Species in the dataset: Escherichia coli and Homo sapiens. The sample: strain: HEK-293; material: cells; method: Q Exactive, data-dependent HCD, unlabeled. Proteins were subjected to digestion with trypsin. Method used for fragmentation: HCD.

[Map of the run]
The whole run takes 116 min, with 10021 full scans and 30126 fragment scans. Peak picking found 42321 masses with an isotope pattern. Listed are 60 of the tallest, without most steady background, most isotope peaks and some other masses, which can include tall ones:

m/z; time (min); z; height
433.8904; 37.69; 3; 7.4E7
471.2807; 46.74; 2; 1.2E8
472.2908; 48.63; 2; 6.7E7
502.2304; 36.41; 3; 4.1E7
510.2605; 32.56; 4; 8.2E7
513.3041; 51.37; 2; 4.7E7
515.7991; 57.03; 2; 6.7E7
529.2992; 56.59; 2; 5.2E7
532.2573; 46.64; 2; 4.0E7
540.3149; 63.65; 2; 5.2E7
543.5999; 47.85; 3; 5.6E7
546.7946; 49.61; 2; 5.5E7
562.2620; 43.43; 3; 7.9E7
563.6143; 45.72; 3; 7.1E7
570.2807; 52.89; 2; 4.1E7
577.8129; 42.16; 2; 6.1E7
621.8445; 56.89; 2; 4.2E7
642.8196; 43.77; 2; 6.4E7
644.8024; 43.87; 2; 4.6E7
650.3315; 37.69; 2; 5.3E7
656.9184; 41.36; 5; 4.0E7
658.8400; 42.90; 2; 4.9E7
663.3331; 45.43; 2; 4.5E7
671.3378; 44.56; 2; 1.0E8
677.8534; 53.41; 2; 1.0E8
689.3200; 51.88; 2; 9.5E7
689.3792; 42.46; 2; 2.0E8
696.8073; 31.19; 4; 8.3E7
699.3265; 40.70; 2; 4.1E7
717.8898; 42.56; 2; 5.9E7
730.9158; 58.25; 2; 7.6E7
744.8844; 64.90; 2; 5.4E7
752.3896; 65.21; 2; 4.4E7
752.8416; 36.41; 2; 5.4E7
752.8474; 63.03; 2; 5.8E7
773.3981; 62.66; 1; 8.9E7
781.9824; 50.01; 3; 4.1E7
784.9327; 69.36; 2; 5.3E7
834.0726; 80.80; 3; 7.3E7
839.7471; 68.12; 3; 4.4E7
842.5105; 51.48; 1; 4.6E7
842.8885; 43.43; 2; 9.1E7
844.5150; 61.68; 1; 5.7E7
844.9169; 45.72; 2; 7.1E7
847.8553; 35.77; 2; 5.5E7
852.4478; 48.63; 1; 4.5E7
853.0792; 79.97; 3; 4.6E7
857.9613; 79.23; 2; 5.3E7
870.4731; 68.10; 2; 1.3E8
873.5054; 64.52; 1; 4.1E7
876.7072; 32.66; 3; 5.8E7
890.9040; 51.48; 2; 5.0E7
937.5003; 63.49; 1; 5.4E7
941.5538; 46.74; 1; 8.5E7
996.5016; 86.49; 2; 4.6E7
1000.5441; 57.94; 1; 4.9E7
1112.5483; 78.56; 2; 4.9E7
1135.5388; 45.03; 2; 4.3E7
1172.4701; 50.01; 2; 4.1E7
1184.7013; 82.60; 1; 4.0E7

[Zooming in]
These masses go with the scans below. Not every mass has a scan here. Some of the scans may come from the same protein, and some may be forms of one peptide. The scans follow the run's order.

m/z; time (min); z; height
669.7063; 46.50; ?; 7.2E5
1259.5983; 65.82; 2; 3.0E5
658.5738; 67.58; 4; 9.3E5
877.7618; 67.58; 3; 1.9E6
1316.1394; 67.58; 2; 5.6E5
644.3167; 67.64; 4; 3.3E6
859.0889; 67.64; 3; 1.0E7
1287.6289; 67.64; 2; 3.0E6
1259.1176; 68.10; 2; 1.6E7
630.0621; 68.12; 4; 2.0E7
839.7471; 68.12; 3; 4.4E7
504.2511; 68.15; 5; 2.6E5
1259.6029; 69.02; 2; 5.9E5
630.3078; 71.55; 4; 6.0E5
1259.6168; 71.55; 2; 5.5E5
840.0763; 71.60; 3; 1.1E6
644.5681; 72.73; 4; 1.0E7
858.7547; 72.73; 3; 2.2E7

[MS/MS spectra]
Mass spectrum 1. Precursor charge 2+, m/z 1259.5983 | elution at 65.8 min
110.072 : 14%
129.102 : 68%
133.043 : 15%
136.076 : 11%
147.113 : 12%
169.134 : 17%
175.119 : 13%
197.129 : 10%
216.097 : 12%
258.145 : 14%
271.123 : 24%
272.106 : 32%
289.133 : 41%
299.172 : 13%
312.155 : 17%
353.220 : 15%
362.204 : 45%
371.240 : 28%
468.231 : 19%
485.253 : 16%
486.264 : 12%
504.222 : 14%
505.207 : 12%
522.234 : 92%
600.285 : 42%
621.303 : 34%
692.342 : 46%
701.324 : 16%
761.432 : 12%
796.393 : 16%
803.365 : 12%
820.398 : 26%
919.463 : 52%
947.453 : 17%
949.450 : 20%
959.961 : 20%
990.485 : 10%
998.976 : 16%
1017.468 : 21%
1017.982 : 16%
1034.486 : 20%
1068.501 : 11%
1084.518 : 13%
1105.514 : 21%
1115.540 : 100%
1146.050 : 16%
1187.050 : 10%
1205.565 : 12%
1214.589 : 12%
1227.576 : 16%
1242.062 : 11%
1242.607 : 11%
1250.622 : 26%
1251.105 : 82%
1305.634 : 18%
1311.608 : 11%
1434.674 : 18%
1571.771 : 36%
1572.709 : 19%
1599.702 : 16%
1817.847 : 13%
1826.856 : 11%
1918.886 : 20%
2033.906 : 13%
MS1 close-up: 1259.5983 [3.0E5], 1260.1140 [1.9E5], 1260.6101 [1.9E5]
What each peak is: 110.072 is H immonium; 129.102 is y(1)-H2O; 133.043 is a(1); 147.113 is y(1); 169.134 is internal PV-CO; 197.129 is internal PV; 216.097 is internal SQ; 258.145 is y(2)-NH3; 271.123 is b(2)-H2O; 272.106 is b(2)-NH3; 289.133 is b(2); 299.172 is internal VQA; 312.155 is internal PVN[+0.9840]; 362.204 is y(3); 468.231 is b(4)-NH3; 485.253 is b(4); 504.222 is y(4)-H2O; 505.207 is y(4)-NH3; 522.234 is y(4); 600.285 is b(5); 621.303 is y(5); 692.342 is y(6); 701.324 is b(6); 803.365 is y(7)-NH3; 820.398 is y(7); 919.463 is y(8); 947.453 is b(8); 949.450 is b(17)^2; 959.961 is y(17)^2; 990.485 is b(18)-NH3^2; 998.976 is b(18)^2; 1017.468 is y(18)^2; 1034.486 is y(9); 1084.518 is b(9); 1105.514 is y(10); 1115.540 is y(20)^2; 1250.622 is p-H2O^2; 1251.105 is p-NH3^2; 1305.634 is y(12); 1434.674 is y(13); 1571.771 is y(14); 1817.847 is y(16); 1826.856 is b(16); 1918.886 is y(17)
Proposed peptides:
  C[+57.0215]KPVN[+0.9840]TFVHESLADVQAVC[+57.0215]SQK (99%)
From: Ribonuclease pancreatic (RNASE1, P61823, Bos taurus), a common contaminant

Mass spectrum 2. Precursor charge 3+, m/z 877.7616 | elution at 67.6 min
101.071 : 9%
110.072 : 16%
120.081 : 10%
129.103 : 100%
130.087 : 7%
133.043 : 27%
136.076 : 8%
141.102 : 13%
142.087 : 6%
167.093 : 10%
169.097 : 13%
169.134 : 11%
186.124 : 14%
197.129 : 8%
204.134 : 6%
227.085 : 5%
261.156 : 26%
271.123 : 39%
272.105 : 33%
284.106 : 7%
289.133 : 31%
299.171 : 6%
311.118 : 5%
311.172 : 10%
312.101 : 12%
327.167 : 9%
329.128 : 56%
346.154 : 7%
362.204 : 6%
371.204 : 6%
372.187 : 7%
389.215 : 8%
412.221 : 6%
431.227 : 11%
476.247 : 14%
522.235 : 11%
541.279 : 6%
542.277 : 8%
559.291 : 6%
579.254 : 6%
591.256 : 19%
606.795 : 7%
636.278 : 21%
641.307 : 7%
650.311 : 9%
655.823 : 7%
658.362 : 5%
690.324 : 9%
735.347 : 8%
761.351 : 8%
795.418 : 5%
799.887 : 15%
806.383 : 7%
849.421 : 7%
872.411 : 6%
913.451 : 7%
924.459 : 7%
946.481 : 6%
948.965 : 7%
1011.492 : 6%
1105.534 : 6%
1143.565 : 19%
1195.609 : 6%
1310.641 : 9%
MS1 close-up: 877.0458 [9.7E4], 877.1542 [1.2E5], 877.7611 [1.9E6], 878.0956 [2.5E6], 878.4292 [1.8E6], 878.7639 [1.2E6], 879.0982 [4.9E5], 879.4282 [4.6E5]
What each peak is: 101.071 is Q immonium; 110.072 is H immonium; 120.081 is F immonium; 133.043 is a(1); 261.156 is y(2); 271.123 is b(2)-H2O; 272.105 is b(2)-NH3; 289.133 is b(2); 299.171 is internal VQA; 311.172 is internal PVN; 371.204 is y(3)-H2O; 372.187 is y(3)-NH3; 389.215 is y(3); 412.221 is internal PVNT; 476.247 is y(4); 542.277 is b(9)^2; 559.291 is internal PVNTF; 606.795 is b(10)^2; 636.278 is y(5); 641.307 is b(11)-H2O^2; 650.311 is b(11)^2; 735.347 is y(6); 799.887 is b(14)^2; 806.383 is y(7); 849.421 is b(15)^2; 913.451 is b(16)^2; 946.481 is b(8); 948.965 is b(17)^2
Proposed peptides:
  C[+57.0215]KPVNTFVHESLADVQAVC[+57.0215]SQKN (98%)
From: Ribonuclease pancreatic (RNASE1, P61823, Bos taurus), a common contaminant

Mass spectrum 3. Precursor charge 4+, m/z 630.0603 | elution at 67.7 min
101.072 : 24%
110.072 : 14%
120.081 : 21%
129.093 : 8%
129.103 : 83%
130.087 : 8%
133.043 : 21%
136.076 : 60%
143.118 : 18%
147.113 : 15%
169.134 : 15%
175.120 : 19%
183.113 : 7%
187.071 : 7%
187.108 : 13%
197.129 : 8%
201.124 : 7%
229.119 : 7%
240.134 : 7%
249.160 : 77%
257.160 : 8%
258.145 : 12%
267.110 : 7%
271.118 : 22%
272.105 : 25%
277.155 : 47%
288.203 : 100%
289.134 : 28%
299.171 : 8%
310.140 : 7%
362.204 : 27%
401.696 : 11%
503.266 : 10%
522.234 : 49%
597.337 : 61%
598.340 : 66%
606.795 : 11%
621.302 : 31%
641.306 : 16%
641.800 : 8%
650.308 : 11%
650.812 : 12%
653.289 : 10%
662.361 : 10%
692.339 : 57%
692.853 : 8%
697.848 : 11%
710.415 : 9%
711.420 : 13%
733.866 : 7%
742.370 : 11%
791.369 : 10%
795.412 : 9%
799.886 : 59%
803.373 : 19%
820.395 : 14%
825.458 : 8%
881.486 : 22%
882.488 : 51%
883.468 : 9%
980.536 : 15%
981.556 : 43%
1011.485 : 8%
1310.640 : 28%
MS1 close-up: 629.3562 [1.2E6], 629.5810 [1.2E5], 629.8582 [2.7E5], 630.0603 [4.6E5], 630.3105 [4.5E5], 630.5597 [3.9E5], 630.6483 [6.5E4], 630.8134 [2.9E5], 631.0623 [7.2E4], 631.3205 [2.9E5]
Compared with scan 1, this peptide measures about 0.97 Da lighter. Shared peaks include scan 1's b(2), y(1), y(3), y(4), y(5), y(6) and y(7).
What each peak is: 101.072 is Q immonium; 110.072 is H immonium; 120.081 is F immonium; 129.103 is y(1)-H2O; 130.087 is y(1)-NH3; 133.043 is a(1); 147.113 is y(1); 257.160 is y(2)-H2O; 258.145 is y(2)-NH3; 271.118 is b(2)-H2O; 272.105 is b(2)-NH3; 289.134 is b(2); 299.171 is internal VQA; 362.204 is y(3); 401.696 is y(7)-H2O^2; 522.234 is y(4); 606.795 is b(10)^2; 621.302 is y(5); 641.306 is b(11)-H2O^2; 641.800 is b(11)-NH3^2; 650.308 is b(11)^2; 650.812 is b(11)^2 isotope; 692.339 is y(6); 697.848 is b(12)-H2O^2; 733.866 is b(13)-NH3^2; 742.370 is b(13)^2; 791.369 is b(14)-NH3^2; 799.886 is b(14)^2; 803.373 is y(7)-NH3; 820.395 is y(7)
Proposed peptides:
  C[+57.0215]KPVNTFVHESLADVQAVC[+57.0215]SQK (99%)
From: Ribonuclease pancreatic (RNASE1, P61823, Bos taurus), a common contaminant

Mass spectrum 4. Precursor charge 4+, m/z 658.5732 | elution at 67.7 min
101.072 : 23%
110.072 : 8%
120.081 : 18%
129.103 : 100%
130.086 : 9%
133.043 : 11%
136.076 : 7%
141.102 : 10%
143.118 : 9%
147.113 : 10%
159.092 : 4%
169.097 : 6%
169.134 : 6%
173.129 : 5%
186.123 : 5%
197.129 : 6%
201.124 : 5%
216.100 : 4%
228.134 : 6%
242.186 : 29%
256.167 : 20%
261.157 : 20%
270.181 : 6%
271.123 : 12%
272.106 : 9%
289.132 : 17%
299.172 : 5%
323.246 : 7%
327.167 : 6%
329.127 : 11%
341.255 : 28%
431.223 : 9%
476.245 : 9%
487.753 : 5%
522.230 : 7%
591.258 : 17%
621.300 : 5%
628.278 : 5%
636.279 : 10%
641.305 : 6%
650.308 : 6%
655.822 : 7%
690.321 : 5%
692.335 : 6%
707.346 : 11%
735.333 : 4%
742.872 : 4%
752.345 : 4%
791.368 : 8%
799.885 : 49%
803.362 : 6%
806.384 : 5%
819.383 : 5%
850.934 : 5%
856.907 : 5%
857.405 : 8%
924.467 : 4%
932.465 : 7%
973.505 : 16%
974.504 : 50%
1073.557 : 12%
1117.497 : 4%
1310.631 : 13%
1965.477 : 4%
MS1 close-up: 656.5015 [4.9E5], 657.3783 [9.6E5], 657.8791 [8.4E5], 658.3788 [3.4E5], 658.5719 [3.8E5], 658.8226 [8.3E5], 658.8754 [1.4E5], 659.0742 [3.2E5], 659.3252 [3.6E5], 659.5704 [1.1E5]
Same neutral mass as scan 2, in a different charge state and at about the same time. Shared peaks include that scan's b(2), b(11)^2, b(14)^2, y(2), y(4), y(5), y(6) and y(7).
What each peak is: 101.072 is Q immonium; 110.072 is H immonium; 120.081 is F immonium; 133.043 is a(1); 261.157 is y(2); 271.123 is b(2)-H2O; 272.106 is b(2)-NH3; 289.132 is b(2); 299.172 is internal VQA; 476.245 is y(4); 636.279 is y(5); 641.305 is b(11)-H2O^2; 650.308 is b(11)^2; 735.333 is y(6); 791.368 is b(14)-NH3^2; 799.885 is b(14)^2; 806.384 is y(7)
Proposed peptides:
  C[+57.0215]KPVNTFVHESLADVQAVC[+57.0215]SQKN (90%)
From: Ribonuclease pancreatic (RNASE1, P61823, Bos taurus), a common contaminant

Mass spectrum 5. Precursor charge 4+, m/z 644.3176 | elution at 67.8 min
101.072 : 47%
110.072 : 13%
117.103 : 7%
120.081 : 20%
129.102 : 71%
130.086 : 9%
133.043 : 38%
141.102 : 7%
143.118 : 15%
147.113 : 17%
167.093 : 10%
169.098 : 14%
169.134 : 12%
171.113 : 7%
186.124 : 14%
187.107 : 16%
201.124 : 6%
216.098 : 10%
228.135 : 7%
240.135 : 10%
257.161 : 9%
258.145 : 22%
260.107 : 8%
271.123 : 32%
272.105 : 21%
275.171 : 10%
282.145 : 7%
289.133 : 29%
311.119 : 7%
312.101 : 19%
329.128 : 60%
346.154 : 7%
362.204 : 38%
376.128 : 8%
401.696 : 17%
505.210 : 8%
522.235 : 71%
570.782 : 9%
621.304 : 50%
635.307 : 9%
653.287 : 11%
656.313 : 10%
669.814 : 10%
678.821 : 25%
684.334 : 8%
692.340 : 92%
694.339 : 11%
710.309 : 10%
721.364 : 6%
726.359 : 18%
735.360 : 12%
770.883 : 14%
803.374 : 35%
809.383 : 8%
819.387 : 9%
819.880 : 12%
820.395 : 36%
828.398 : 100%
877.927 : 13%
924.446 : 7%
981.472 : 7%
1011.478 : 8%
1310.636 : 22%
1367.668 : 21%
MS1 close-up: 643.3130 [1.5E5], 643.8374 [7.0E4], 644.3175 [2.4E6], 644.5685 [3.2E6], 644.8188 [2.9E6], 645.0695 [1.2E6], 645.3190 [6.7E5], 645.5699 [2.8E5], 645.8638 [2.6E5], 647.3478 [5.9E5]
What each peak is: 101.072 is Q immonium; 110.072 is H immonium; 120.081 is F immonium; 129.102 is y(1)-H2O; 130.086 is y(1)-NH3; 133.043 is C(cam) immonium; 143.118 is internal AV-CO; 147.113 is y(1); 171.113 is internal AV; 201.124 is internal SL; 216.098 is internal NT; 228.135 is internal VQ; 257.161 is y(2)-H2O; 258.145 is y(2)-NH3; 260.107 is internal VC[+57.0215]; 275.171 is y(2); 329.128 is b(2)-NH3; 346.154 is b(2); 362.204 is y(3); 376.128 is internal C[+57.0215]SQ; 401.696 is y(7)-H2O^2; 505.210 is y(4)-NH3; 522.235 is y(4); 570.782 is b(9)^2; 621.304 is y(5); 635.307 is b(10)^2; 656.313 is b(5); 669.814 is b(11)-H2O^2; 678.821 is b(11)^2; 692.340 is y(6); 726.359 is b(12)-H2O^2; 735.360 is b(12)^2; 770.883 is b(13)^2; 803.374 is y(7)-NH3; 819.387 is b(14)-H2O^2; 819.880 is b(14)-NH3^2; 820.395 is y(7); 828.398 is b(14)^2; 877.927 is b(15)^2
Proposed peptides:
  [+57.0215]-C[+57.0215]KPVNTFVHESLADVQAVC[+57.0215]SQK (25%)
  C[+57.0215]KPVNTFVH[+57.0215]ESLADVQAVC[+57.0215]SQK (20%)
  C[+57.0215]K[+57.0215]PVNTFVHESLADVQAVC[+57.0215]SQK (5%)
The fragments leave the site open.
From: Ribonuclease pancreatic (RNASE1, P61823, Bos taurus), a common contaminant, if the peptide is right

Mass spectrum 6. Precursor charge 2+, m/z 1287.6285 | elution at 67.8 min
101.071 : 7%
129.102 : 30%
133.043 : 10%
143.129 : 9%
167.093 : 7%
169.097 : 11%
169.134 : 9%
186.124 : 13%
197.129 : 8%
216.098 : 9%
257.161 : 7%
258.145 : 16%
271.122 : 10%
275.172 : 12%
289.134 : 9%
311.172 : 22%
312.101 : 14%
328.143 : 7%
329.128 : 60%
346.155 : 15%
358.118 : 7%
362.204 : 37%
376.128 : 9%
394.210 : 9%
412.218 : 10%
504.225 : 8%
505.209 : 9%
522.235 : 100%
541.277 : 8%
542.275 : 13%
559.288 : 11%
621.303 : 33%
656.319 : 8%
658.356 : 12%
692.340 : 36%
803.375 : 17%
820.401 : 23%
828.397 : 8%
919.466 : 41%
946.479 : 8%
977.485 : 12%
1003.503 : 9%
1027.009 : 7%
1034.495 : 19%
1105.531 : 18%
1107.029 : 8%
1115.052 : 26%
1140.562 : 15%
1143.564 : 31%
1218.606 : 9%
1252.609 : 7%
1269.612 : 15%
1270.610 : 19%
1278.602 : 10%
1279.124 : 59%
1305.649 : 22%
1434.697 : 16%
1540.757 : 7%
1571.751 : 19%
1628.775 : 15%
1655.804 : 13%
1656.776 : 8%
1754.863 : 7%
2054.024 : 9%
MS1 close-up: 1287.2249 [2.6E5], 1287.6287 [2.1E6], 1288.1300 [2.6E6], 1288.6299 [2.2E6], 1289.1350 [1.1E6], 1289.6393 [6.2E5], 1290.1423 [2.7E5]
Compared with scan 3, this peptide measures about 57.03 Da heavier. Shared peaks include scan 3's y(3), y(4), y(5), y(6) and y(7). Shifted by that mass, divided by the ion's charge: scan 3's b(2) to 346.155, b(14)^2 to 828.397.
What each peak is: 101.071 is Q immonium; 129.102 is y(1)-H2O; 133.043 is a(1); 169.134 is internal PV-CO; 197.129 is internal PV; 216.098 is internal NT; 257.161 is y(2)-H2O; 258.145 is y(2)-NH3; 275.172 is y(2); 311.172 is internal PVN; 328.143 is b(2)-H2O; 329.128 is b(2)-NH3; 346.155 is b(2); 358.118 is internal C[+57.0215]SQ-H2O; 362.204 is y(3); 376.128 is internal C[+57.0215]SQ; 412.218 is internal PVNT; 504.225 is y(4)-H2O; 505.209 is y(4)-NH3; 522.235 is y(4); 542.275 is b(4); 559.288 is internal PVNTF; 621.303 is y(5); 656.319 is b(5); 658.356 is internal PVNTFV; 692.340 is y(6); 803.375 is y(7)-NH3; 820.401 is y(7); 828.397 is b(14)^2; 919.466 is y(8); 977.485 is b(17)^2; 1003.503 is b(8); 1027.009 is b(18)^2; 1034.495 is y(9); 1105.531 is y(10); 1107.029 is b(19)^2; 1115.052 is y(20)^2; 1140.562 is b(9); 1218.606 is y(11); 1269.612 is b(10); 1270.610 is b(10) isotope; 1279.124 is p-NH3^2; 1305.649 is y(12); 1434.697 is y(13); 1540.757 is b(13); 1571.751 is y(14); 1754.863 is b(15)
Proposed peptides:
  C[+57.0215]K[+57.0215]PVNTFVHESLADVQAVC[+57.0215]SQK (60%)
  [+57.0215]-C[+57.0215]KPVNTFVHESLADVQAVC[+57.0215]SQK (15%)
The fragments leave the site open.
From: Ribonuclease pancreatic (RNASE1, P61823, Bos taurus), a common contaminant, if the peptide is right

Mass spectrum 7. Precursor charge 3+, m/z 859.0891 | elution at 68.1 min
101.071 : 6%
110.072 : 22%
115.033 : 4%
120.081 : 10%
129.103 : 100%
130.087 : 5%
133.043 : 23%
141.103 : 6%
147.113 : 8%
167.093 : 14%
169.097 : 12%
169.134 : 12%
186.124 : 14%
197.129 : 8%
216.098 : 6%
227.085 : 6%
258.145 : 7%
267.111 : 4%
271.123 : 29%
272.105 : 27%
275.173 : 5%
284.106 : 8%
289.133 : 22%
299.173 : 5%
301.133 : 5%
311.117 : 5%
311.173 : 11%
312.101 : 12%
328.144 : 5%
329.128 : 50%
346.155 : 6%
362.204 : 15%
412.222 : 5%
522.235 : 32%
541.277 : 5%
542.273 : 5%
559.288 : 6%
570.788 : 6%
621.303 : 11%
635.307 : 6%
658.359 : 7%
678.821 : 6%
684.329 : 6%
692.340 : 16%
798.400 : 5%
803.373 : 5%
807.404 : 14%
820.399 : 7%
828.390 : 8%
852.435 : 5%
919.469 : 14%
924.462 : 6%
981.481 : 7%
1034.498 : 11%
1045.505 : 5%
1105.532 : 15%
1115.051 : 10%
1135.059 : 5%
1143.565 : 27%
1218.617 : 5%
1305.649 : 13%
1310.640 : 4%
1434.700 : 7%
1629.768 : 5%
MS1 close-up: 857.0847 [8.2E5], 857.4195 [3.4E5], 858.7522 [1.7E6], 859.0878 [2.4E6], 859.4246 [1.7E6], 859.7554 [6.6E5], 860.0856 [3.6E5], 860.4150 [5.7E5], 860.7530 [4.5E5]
What each peak is: nothing assigned
Proposed peptides: no reliable match

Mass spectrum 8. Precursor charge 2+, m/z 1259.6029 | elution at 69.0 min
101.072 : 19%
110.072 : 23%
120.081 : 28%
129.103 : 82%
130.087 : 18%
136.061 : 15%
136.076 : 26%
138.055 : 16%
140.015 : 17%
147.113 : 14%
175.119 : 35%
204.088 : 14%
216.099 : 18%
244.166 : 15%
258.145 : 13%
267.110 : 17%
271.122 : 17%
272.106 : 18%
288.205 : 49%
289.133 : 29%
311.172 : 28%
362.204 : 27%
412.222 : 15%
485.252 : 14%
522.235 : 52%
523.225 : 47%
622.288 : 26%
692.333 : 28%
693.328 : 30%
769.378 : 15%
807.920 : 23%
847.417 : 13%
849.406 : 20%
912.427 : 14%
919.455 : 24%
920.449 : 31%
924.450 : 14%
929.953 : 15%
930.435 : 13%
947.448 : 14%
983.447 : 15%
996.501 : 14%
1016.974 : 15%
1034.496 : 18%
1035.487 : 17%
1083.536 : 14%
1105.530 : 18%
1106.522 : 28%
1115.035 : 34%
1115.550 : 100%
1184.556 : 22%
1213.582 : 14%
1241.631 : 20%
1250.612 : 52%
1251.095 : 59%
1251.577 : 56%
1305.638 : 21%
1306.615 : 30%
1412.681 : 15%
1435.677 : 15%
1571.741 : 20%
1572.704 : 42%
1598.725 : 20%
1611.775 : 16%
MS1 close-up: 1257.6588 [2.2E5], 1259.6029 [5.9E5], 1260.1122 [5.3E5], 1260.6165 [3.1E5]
What each peak is: 101.072 is Q immonium; 110.072 is H immonium; 120.081 is F immonium; 129.103 is y(1)-H2O; 130.087 is y(1)-NH3; 147.113 is y(1); 216.099 is internal NT; 258.145 is y(2)-NH3; 267.110 is internal HE; 271.122 is b(2)-H2O; 272.106 is b(2)-NH3; 289.133 is b(2); 311.172 is internal PVN; 362.204 is y(3); 412.222 is internal PVNT; 485.252 is b(4); 522.235 is y(4); 692.333 is y(6); 847.417 is b(7); 849.406 is b(15)^2; 920.449 is y(8); 1035.487 is y(9); 1083.536 is b(9); 1106.522 is y(10); 1115.550 is y(20)^2; 1250.612 is p-H2O^2; 1251.095 is p-NH3^2; 1306.615 is y(12); 1412.681 is b(12); 1435.677 is y(13); 1572.704 is y(14)
Proposed peptides:
  C[+57.0215]KPVNTFVHESLADVQ[+0.9840]AVC[+57.0215]SQK (40%)
  C[+57.0215]KPVNTFVHESLADVQAVC[+57.0215]SQK with an M+1 precursor (20%)
  C[+57.0215]KPVNTFVHESLADVQAVC[+57.0215]SQ[+0.9840]K (15%)
  C[+57.0215]KPVN[+0.9840]TFVHESLADVQAVC[+57.0215]SQK (5%)
From: Ribonuclease pancreatic (RNASE1, P61823, Bos taurus), a common contaminant

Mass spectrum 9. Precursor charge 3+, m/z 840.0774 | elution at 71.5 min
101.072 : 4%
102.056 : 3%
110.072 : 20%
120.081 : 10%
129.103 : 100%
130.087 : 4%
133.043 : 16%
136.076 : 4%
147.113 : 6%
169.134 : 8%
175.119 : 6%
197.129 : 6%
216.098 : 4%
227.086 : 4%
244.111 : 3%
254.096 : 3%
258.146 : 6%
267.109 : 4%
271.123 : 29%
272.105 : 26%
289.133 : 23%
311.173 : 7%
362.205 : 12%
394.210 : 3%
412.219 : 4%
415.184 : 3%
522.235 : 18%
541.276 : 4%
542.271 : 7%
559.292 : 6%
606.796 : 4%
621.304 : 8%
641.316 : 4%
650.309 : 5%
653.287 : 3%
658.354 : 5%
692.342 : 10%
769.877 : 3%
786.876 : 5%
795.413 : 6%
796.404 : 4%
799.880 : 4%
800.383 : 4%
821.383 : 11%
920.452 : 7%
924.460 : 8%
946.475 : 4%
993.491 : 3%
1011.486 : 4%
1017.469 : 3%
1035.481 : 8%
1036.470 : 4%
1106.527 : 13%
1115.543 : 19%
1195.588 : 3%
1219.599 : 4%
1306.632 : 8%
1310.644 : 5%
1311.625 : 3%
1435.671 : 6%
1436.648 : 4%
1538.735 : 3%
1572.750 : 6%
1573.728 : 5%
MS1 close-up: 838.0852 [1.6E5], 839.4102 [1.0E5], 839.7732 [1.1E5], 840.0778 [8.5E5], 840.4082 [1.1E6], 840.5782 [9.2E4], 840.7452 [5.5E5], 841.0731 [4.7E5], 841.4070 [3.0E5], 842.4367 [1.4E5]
Same neutral mass as scan 1, at another charge, but 6 min later. A modification may sit on another residue here, which would move the fragments between the two sites. Recurring here: that scan's b(2), y(1), y(3), y(4), y(5), y(6), y(18)^2 and y(20)^2.
What each peak is: 101.072 is Q immonium; 102.056 is E immonium; 110.072 is H immonium; 120.081 is F immonium; 129.103 is y(1)-H2O; 130.087 is y(1)-NH3; 133.043 is a(1); 147.113 is y(1); 169.134 is internal PV-CO; 197.129 is internal PV; 216.098 is internal NT; 258.146 is y(2)-NH3; 267.109 is internal HE; 271.123 is b(2)-H2O; 272.105 is b(2)-NH3; 289.133 is b(2); 311.173 is internal PVN; 362.205 is y(3); 412.219 is internal PVNT; 415.184 is internal ADVQ[+0.9840]; 522.235 is y(4); 542.271 is b(9)^2; 559.292 is internal PVNTF; 606.796 is b(10)^2; 621.304 is y(5); 641.316 is b(11)-H2O^2; 650.309 is b(11)^2; 658.354 is internal PVNTFV; 692.342 is y(6); 786.876 is y(14)^2; 799.880 is b(14)^2; 800.383 is b(14)^2 isotope; 821.383 is y(7); 920.452 is y(8); 946.475 is b(8); 1017.469 is y(18)^2; 1035.481 is y(9); 1106.527 is y(10); 1115.543 is y(20)^2; 1219.599 is y(11); 1306.632 is y(12); 1435.671 is y(13); 1572.750 is y(14)
Proposed peptides:
  C[+57.0215]KPVNTFVHESLADVQ[+0.9840]AVC[+57.0215]SQK (99%)
From: Ribonuclease pancreatic (RNASE1, P61823, Bos taurus), a common contaminant

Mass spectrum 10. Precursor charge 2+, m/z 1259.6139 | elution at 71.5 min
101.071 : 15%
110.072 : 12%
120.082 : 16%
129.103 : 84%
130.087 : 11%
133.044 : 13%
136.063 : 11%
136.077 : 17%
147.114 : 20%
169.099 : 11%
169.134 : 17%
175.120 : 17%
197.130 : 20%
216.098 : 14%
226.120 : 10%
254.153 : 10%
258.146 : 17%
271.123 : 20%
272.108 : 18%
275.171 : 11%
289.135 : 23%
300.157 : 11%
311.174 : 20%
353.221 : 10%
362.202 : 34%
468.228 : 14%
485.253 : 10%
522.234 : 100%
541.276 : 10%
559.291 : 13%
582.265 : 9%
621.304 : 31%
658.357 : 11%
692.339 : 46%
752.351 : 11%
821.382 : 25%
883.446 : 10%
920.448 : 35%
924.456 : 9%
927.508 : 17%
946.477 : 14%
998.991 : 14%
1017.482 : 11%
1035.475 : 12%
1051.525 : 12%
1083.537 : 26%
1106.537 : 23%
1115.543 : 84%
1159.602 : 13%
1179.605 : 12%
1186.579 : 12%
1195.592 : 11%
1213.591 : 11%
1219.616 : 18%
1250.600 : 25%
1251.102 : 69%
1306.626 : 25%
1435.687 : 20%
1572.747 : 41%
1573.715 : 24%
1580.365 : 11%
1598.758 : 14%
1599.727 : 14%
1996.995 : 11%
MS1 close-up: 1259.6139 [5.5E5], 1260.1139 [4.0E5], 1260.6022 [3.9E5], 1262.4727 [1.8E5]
Same neutral mass as scan 9, at another charge and at about the same time. Recurring here: that scan's y(7), y(8), y(9), y(12), y(13), y(14), y(18)^2 and y(20)^2.
What each peak is: 101.071 is Q immonium; 110.072 is H immonium; 120.082 is F immonium; 129.103 is y(1)-H2O; 130.087 is y(1)-NH3; 133.044 is a(1); 147.114 is y(1); 169.134 is internal PV-CO; 197.130 is internal PV; 216.098 is internal NT; 258.146 is y(2)-NH3; 271.123 is b(2)-H2O; 272.108 is b(2)-NH3; 275.171 is y(2); 289.135 is b(2); 300.157 is internal LAD; 362.202 is y(3); 468.228 is b(4)-NH3; 485.253 is b(4); 522.234 is y(4); 559.291 is internal PVNTF; 582.265 is b(5)-NH3; 621.304 is y(5); 658.357 is internal PVNTFV; 692.339 is y(6); 821.382 is y(7); 920.448 is y(8); 946.477 is b(8); 998.991 is b(18)^2; 1017.482 is y(18)^2; 1035.475 is y(9); 1083.537 is b(9); 1115.543 is y(20)^2; 1179.605 is y(21)^2; 1250.600 is p-H2O^2; 1251.102 is p-NH3^2; 1306.626 is y(12); 1435.687 is y(13); 1572.747 is y(14); 1598.758 is b(14); 1996.995 is b(18)
Proposed peptides:
  C[+57.0215]KPVNTFVHESLADVQ[+0.9840]AVC[+57.0215]SQK (99%)
From: Ribonuclease pancreatic (RNASE1, P61823, Bos taurus), a common contaminant

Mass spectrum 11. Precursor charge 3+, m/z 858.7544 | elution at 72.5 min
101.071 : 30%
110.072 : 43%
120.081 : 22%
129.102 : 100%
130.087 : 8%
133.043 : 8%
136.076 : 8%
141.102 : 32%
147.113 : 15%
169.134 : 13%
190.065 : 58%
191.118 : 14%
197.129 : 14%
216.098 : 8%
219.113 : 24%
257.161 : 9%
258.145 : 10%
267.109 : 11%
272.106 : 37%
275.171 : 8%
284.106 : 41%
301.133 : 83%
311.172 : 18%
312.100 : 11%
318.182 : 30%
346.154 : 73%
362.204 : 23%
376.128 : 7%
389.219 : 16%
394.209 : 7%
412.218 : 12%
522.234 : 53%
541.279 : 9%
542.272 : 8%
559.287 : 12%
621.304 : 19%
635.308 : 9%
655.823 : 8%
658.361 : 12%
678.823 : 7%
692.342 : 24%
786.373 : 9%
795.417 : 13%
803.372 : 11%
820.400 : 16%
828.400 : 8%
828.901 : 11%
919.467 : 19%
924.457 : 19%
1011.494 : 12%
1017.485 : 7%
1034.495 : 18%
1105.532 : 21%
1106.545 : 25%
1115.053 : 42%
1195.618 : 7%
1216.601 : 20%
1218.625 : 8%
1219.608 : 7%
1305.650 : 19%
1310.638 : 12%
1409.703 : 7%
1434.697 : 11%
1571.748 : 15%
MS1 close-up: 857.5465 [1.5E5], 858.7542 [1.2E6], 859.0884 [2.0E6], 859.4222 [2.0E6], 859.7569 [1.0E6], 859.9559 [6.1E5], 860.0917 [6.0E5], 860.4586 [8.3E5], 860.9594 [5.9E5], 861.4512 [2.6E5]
What each peak is: 101.071 is Q immonium; 110.072 is H immonium; 120.081 is F immonium; 129.102 is y(1)-H2O; 130.087 is y(1)-NH3; 133.043 is a(1); 147.113 is y(1); 169.134 is internal PV-CO; 197.129 is internal PV; 216.098 is internal NT; 257.161 is y(2)-H2O; 258.145 is y(2)-NH3; 267.109 is internal HE; 275.171 is y(2); 311.172 is internal PVN; 346.154 is b(2); 362.204 is y(3); 376.128 is internal C[+57.0215]SQ; 412.218 is internal PVNT; 522.234 is y(4); 542.272 is b(4); 559.287 is internal PVNTF; 621.304 is y(5); 635.308 is b(10)^2; 658.361 is internal PVNTFV; 678.823 is b(11)^2; 692.342 is y(6); 786.373 is y(14)^2; 803.372 is y(7)-NH3; 820.400 is y(7); 828.400 is b(14)^2; 828.901 is b(14)^2 isotope; 919.467 is y(8); 1034.495 is y(9); 1105.532 is y(10); 1106.545 is y(20)-NH3^2; 1115.053 is y(20)^2; 1218.625 is y(11); 1305.650 is y(12); 1434.697 is y(13); 1571.748 is y(14)
Proposed peptides:
  C[+57.0215]K[+57.0215]PVNTFVHESLADVQAVC[+57.0215]SQK (40%)
  [+57.0215]-C[+57.0215]KPVNTFVHESLADVQAVC[+57.0215]SQK (30%)
The fragments leave the site open.
From: Ribonuclease pancreatic (RNASE1, P61823, Bos taurus), a common contaminant, if the peptide is right

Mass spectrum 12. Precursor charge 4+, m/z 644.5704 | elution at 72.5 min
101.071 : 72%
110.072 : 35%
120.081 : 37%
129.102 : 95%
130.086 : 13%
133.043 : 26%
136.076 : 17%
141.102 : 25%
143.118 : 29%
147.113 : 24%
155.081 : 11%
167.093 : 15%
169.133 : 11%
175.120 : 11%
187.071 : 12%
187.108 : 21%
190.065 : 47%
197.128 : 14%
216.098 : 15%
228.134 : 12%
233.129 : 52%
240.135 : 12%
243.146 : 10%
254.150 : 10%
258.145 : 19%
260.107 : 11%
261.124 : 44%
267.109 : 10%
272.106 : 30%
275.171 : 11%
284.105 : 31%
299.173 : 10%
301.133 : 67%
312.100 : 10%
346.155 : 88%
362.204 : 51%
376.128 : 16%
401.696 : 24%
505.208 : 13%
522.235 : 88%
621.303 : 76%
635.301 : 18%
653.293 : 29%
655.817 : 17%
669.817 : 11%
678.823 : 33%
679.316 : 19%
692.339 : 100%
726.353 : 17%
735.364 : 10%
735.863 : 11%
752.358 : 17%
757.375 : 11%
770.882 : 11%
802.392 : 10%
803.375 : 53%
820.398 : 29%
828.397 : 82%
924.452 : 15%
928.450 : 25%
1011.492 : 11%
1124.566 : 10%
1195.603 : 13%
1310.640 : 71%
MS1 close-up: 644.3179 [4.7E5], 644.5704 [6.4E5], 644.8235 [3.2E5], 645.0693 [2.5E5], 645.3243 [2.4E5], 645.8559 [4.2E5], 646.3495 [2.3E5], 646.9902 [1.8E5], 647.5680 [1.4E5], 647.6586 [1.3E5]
What each peak is: nothing assigned
Proposed peptides: no peptide assigned

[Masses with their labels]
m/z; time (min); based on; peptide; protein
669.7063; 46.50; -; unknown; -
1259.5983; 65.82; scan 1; C[+57.0215]KPVN[+0.9840]TFVHESLADVQAVC[+57.0215]SQK; RNASE1 of Bos taurus, a contaminant
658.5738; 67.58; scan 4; C[+57.0215]KPVNTFVHESLADVQAVC[+57.0215]SQKN; RNASE1 of Bos taurus, a contaminant
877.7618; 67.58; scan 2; C[+57.0215]KPVNTFVHESLADVQAVC[+57.0215]SQKN; RNASE1 of Bos taurus, a contaminant
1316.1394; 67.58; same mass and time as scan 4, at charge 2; C[+57.0215]KPVNTFVHESLADVQAVC[+57.0215]SQKN; RNASE1 of Bos taurus, a contaminant
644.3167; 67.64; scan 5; [+57.0215]-C[+57.0215]KPVNTFVHESLADVQAVC[+57.0215]SQK (only a guess); RNASE1 of Bos taurus, a contaminant, if the peptide is right
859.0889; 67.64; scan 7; unknown; -
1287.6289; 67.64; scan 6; C[+57.0215]K[+57.0215]PVNTFVHESLADVQAVC[+57.0215]SQK (uncertain); RNASE1 of Bos taurus, a contaminant, if the peptide is right
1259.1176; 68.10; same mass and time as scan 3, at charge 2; C[+57.0215]KPVNTFVHESLADVQAVC[+57.0215]SQK; RNASE1 of Bos taurus, a contaminant
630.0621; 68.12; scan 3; C[+57.0215]KPVNTFVHESLADVQAVC[+57.0215]SQK; RNASE1 of Bos taurus, a contaminant
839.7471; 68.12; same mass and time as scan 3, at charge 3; C[+57.0215]KPVNTFVHESLADVQAVC[+57.0215]SQK; RNASE1 of Bos taurus, a contaminant
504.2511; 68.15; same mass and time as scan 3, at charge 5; C[+57.0215]KPVNTFVHESLADVQAVC[+57.0215]SQK; RNASE1 of Bos taurus, a contaminant
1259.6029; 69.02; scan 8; C[+57.0215]KPVNTFVHESLADVQ[+0.9840]AVC[+57.0215]SQK (modification uncertain); RNASE1 of Bos taurus, a contaminant
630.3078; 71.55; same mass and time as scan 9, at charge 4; C[+57.0215]KPVNTFVHESLADVQ[+0.9840]AVC[+57.0215]SQK; RNASE1 of Bos taurus, a contaminant
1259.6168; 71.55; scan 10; C[+57.0215]KPVNTFVHESLADVQ[+0.9840]AVC[+57.0215]SQK; RNASE1 of Bos taurus, a contaminant
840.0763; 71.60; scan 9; C[+57.0215]KPVNTFVHESLADVQ[+0.9840]AVC[+57.0215]SQK; RNASE1 of Bos taurus, a contaminant
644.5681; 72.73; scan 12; unknown; -
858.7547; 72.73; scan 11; C[+57.0215]K[+57.0215]PVNTFVHESLADVQAVC[+57.0215]SQK (only a guess); RNASE1 of Bos taurus, a contaminant, if the peptide is right

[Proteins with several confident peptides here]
- Scans 1, 2, 3, 4, 8, 9 and 10: 2 peptides of Ribonuclease pancreatic (RNASE1, P61823, Bos taurus), a common contaminant. These scans cover residues 66-88 of its 150 residues. Scans 5, 6 and 11 may belong here too.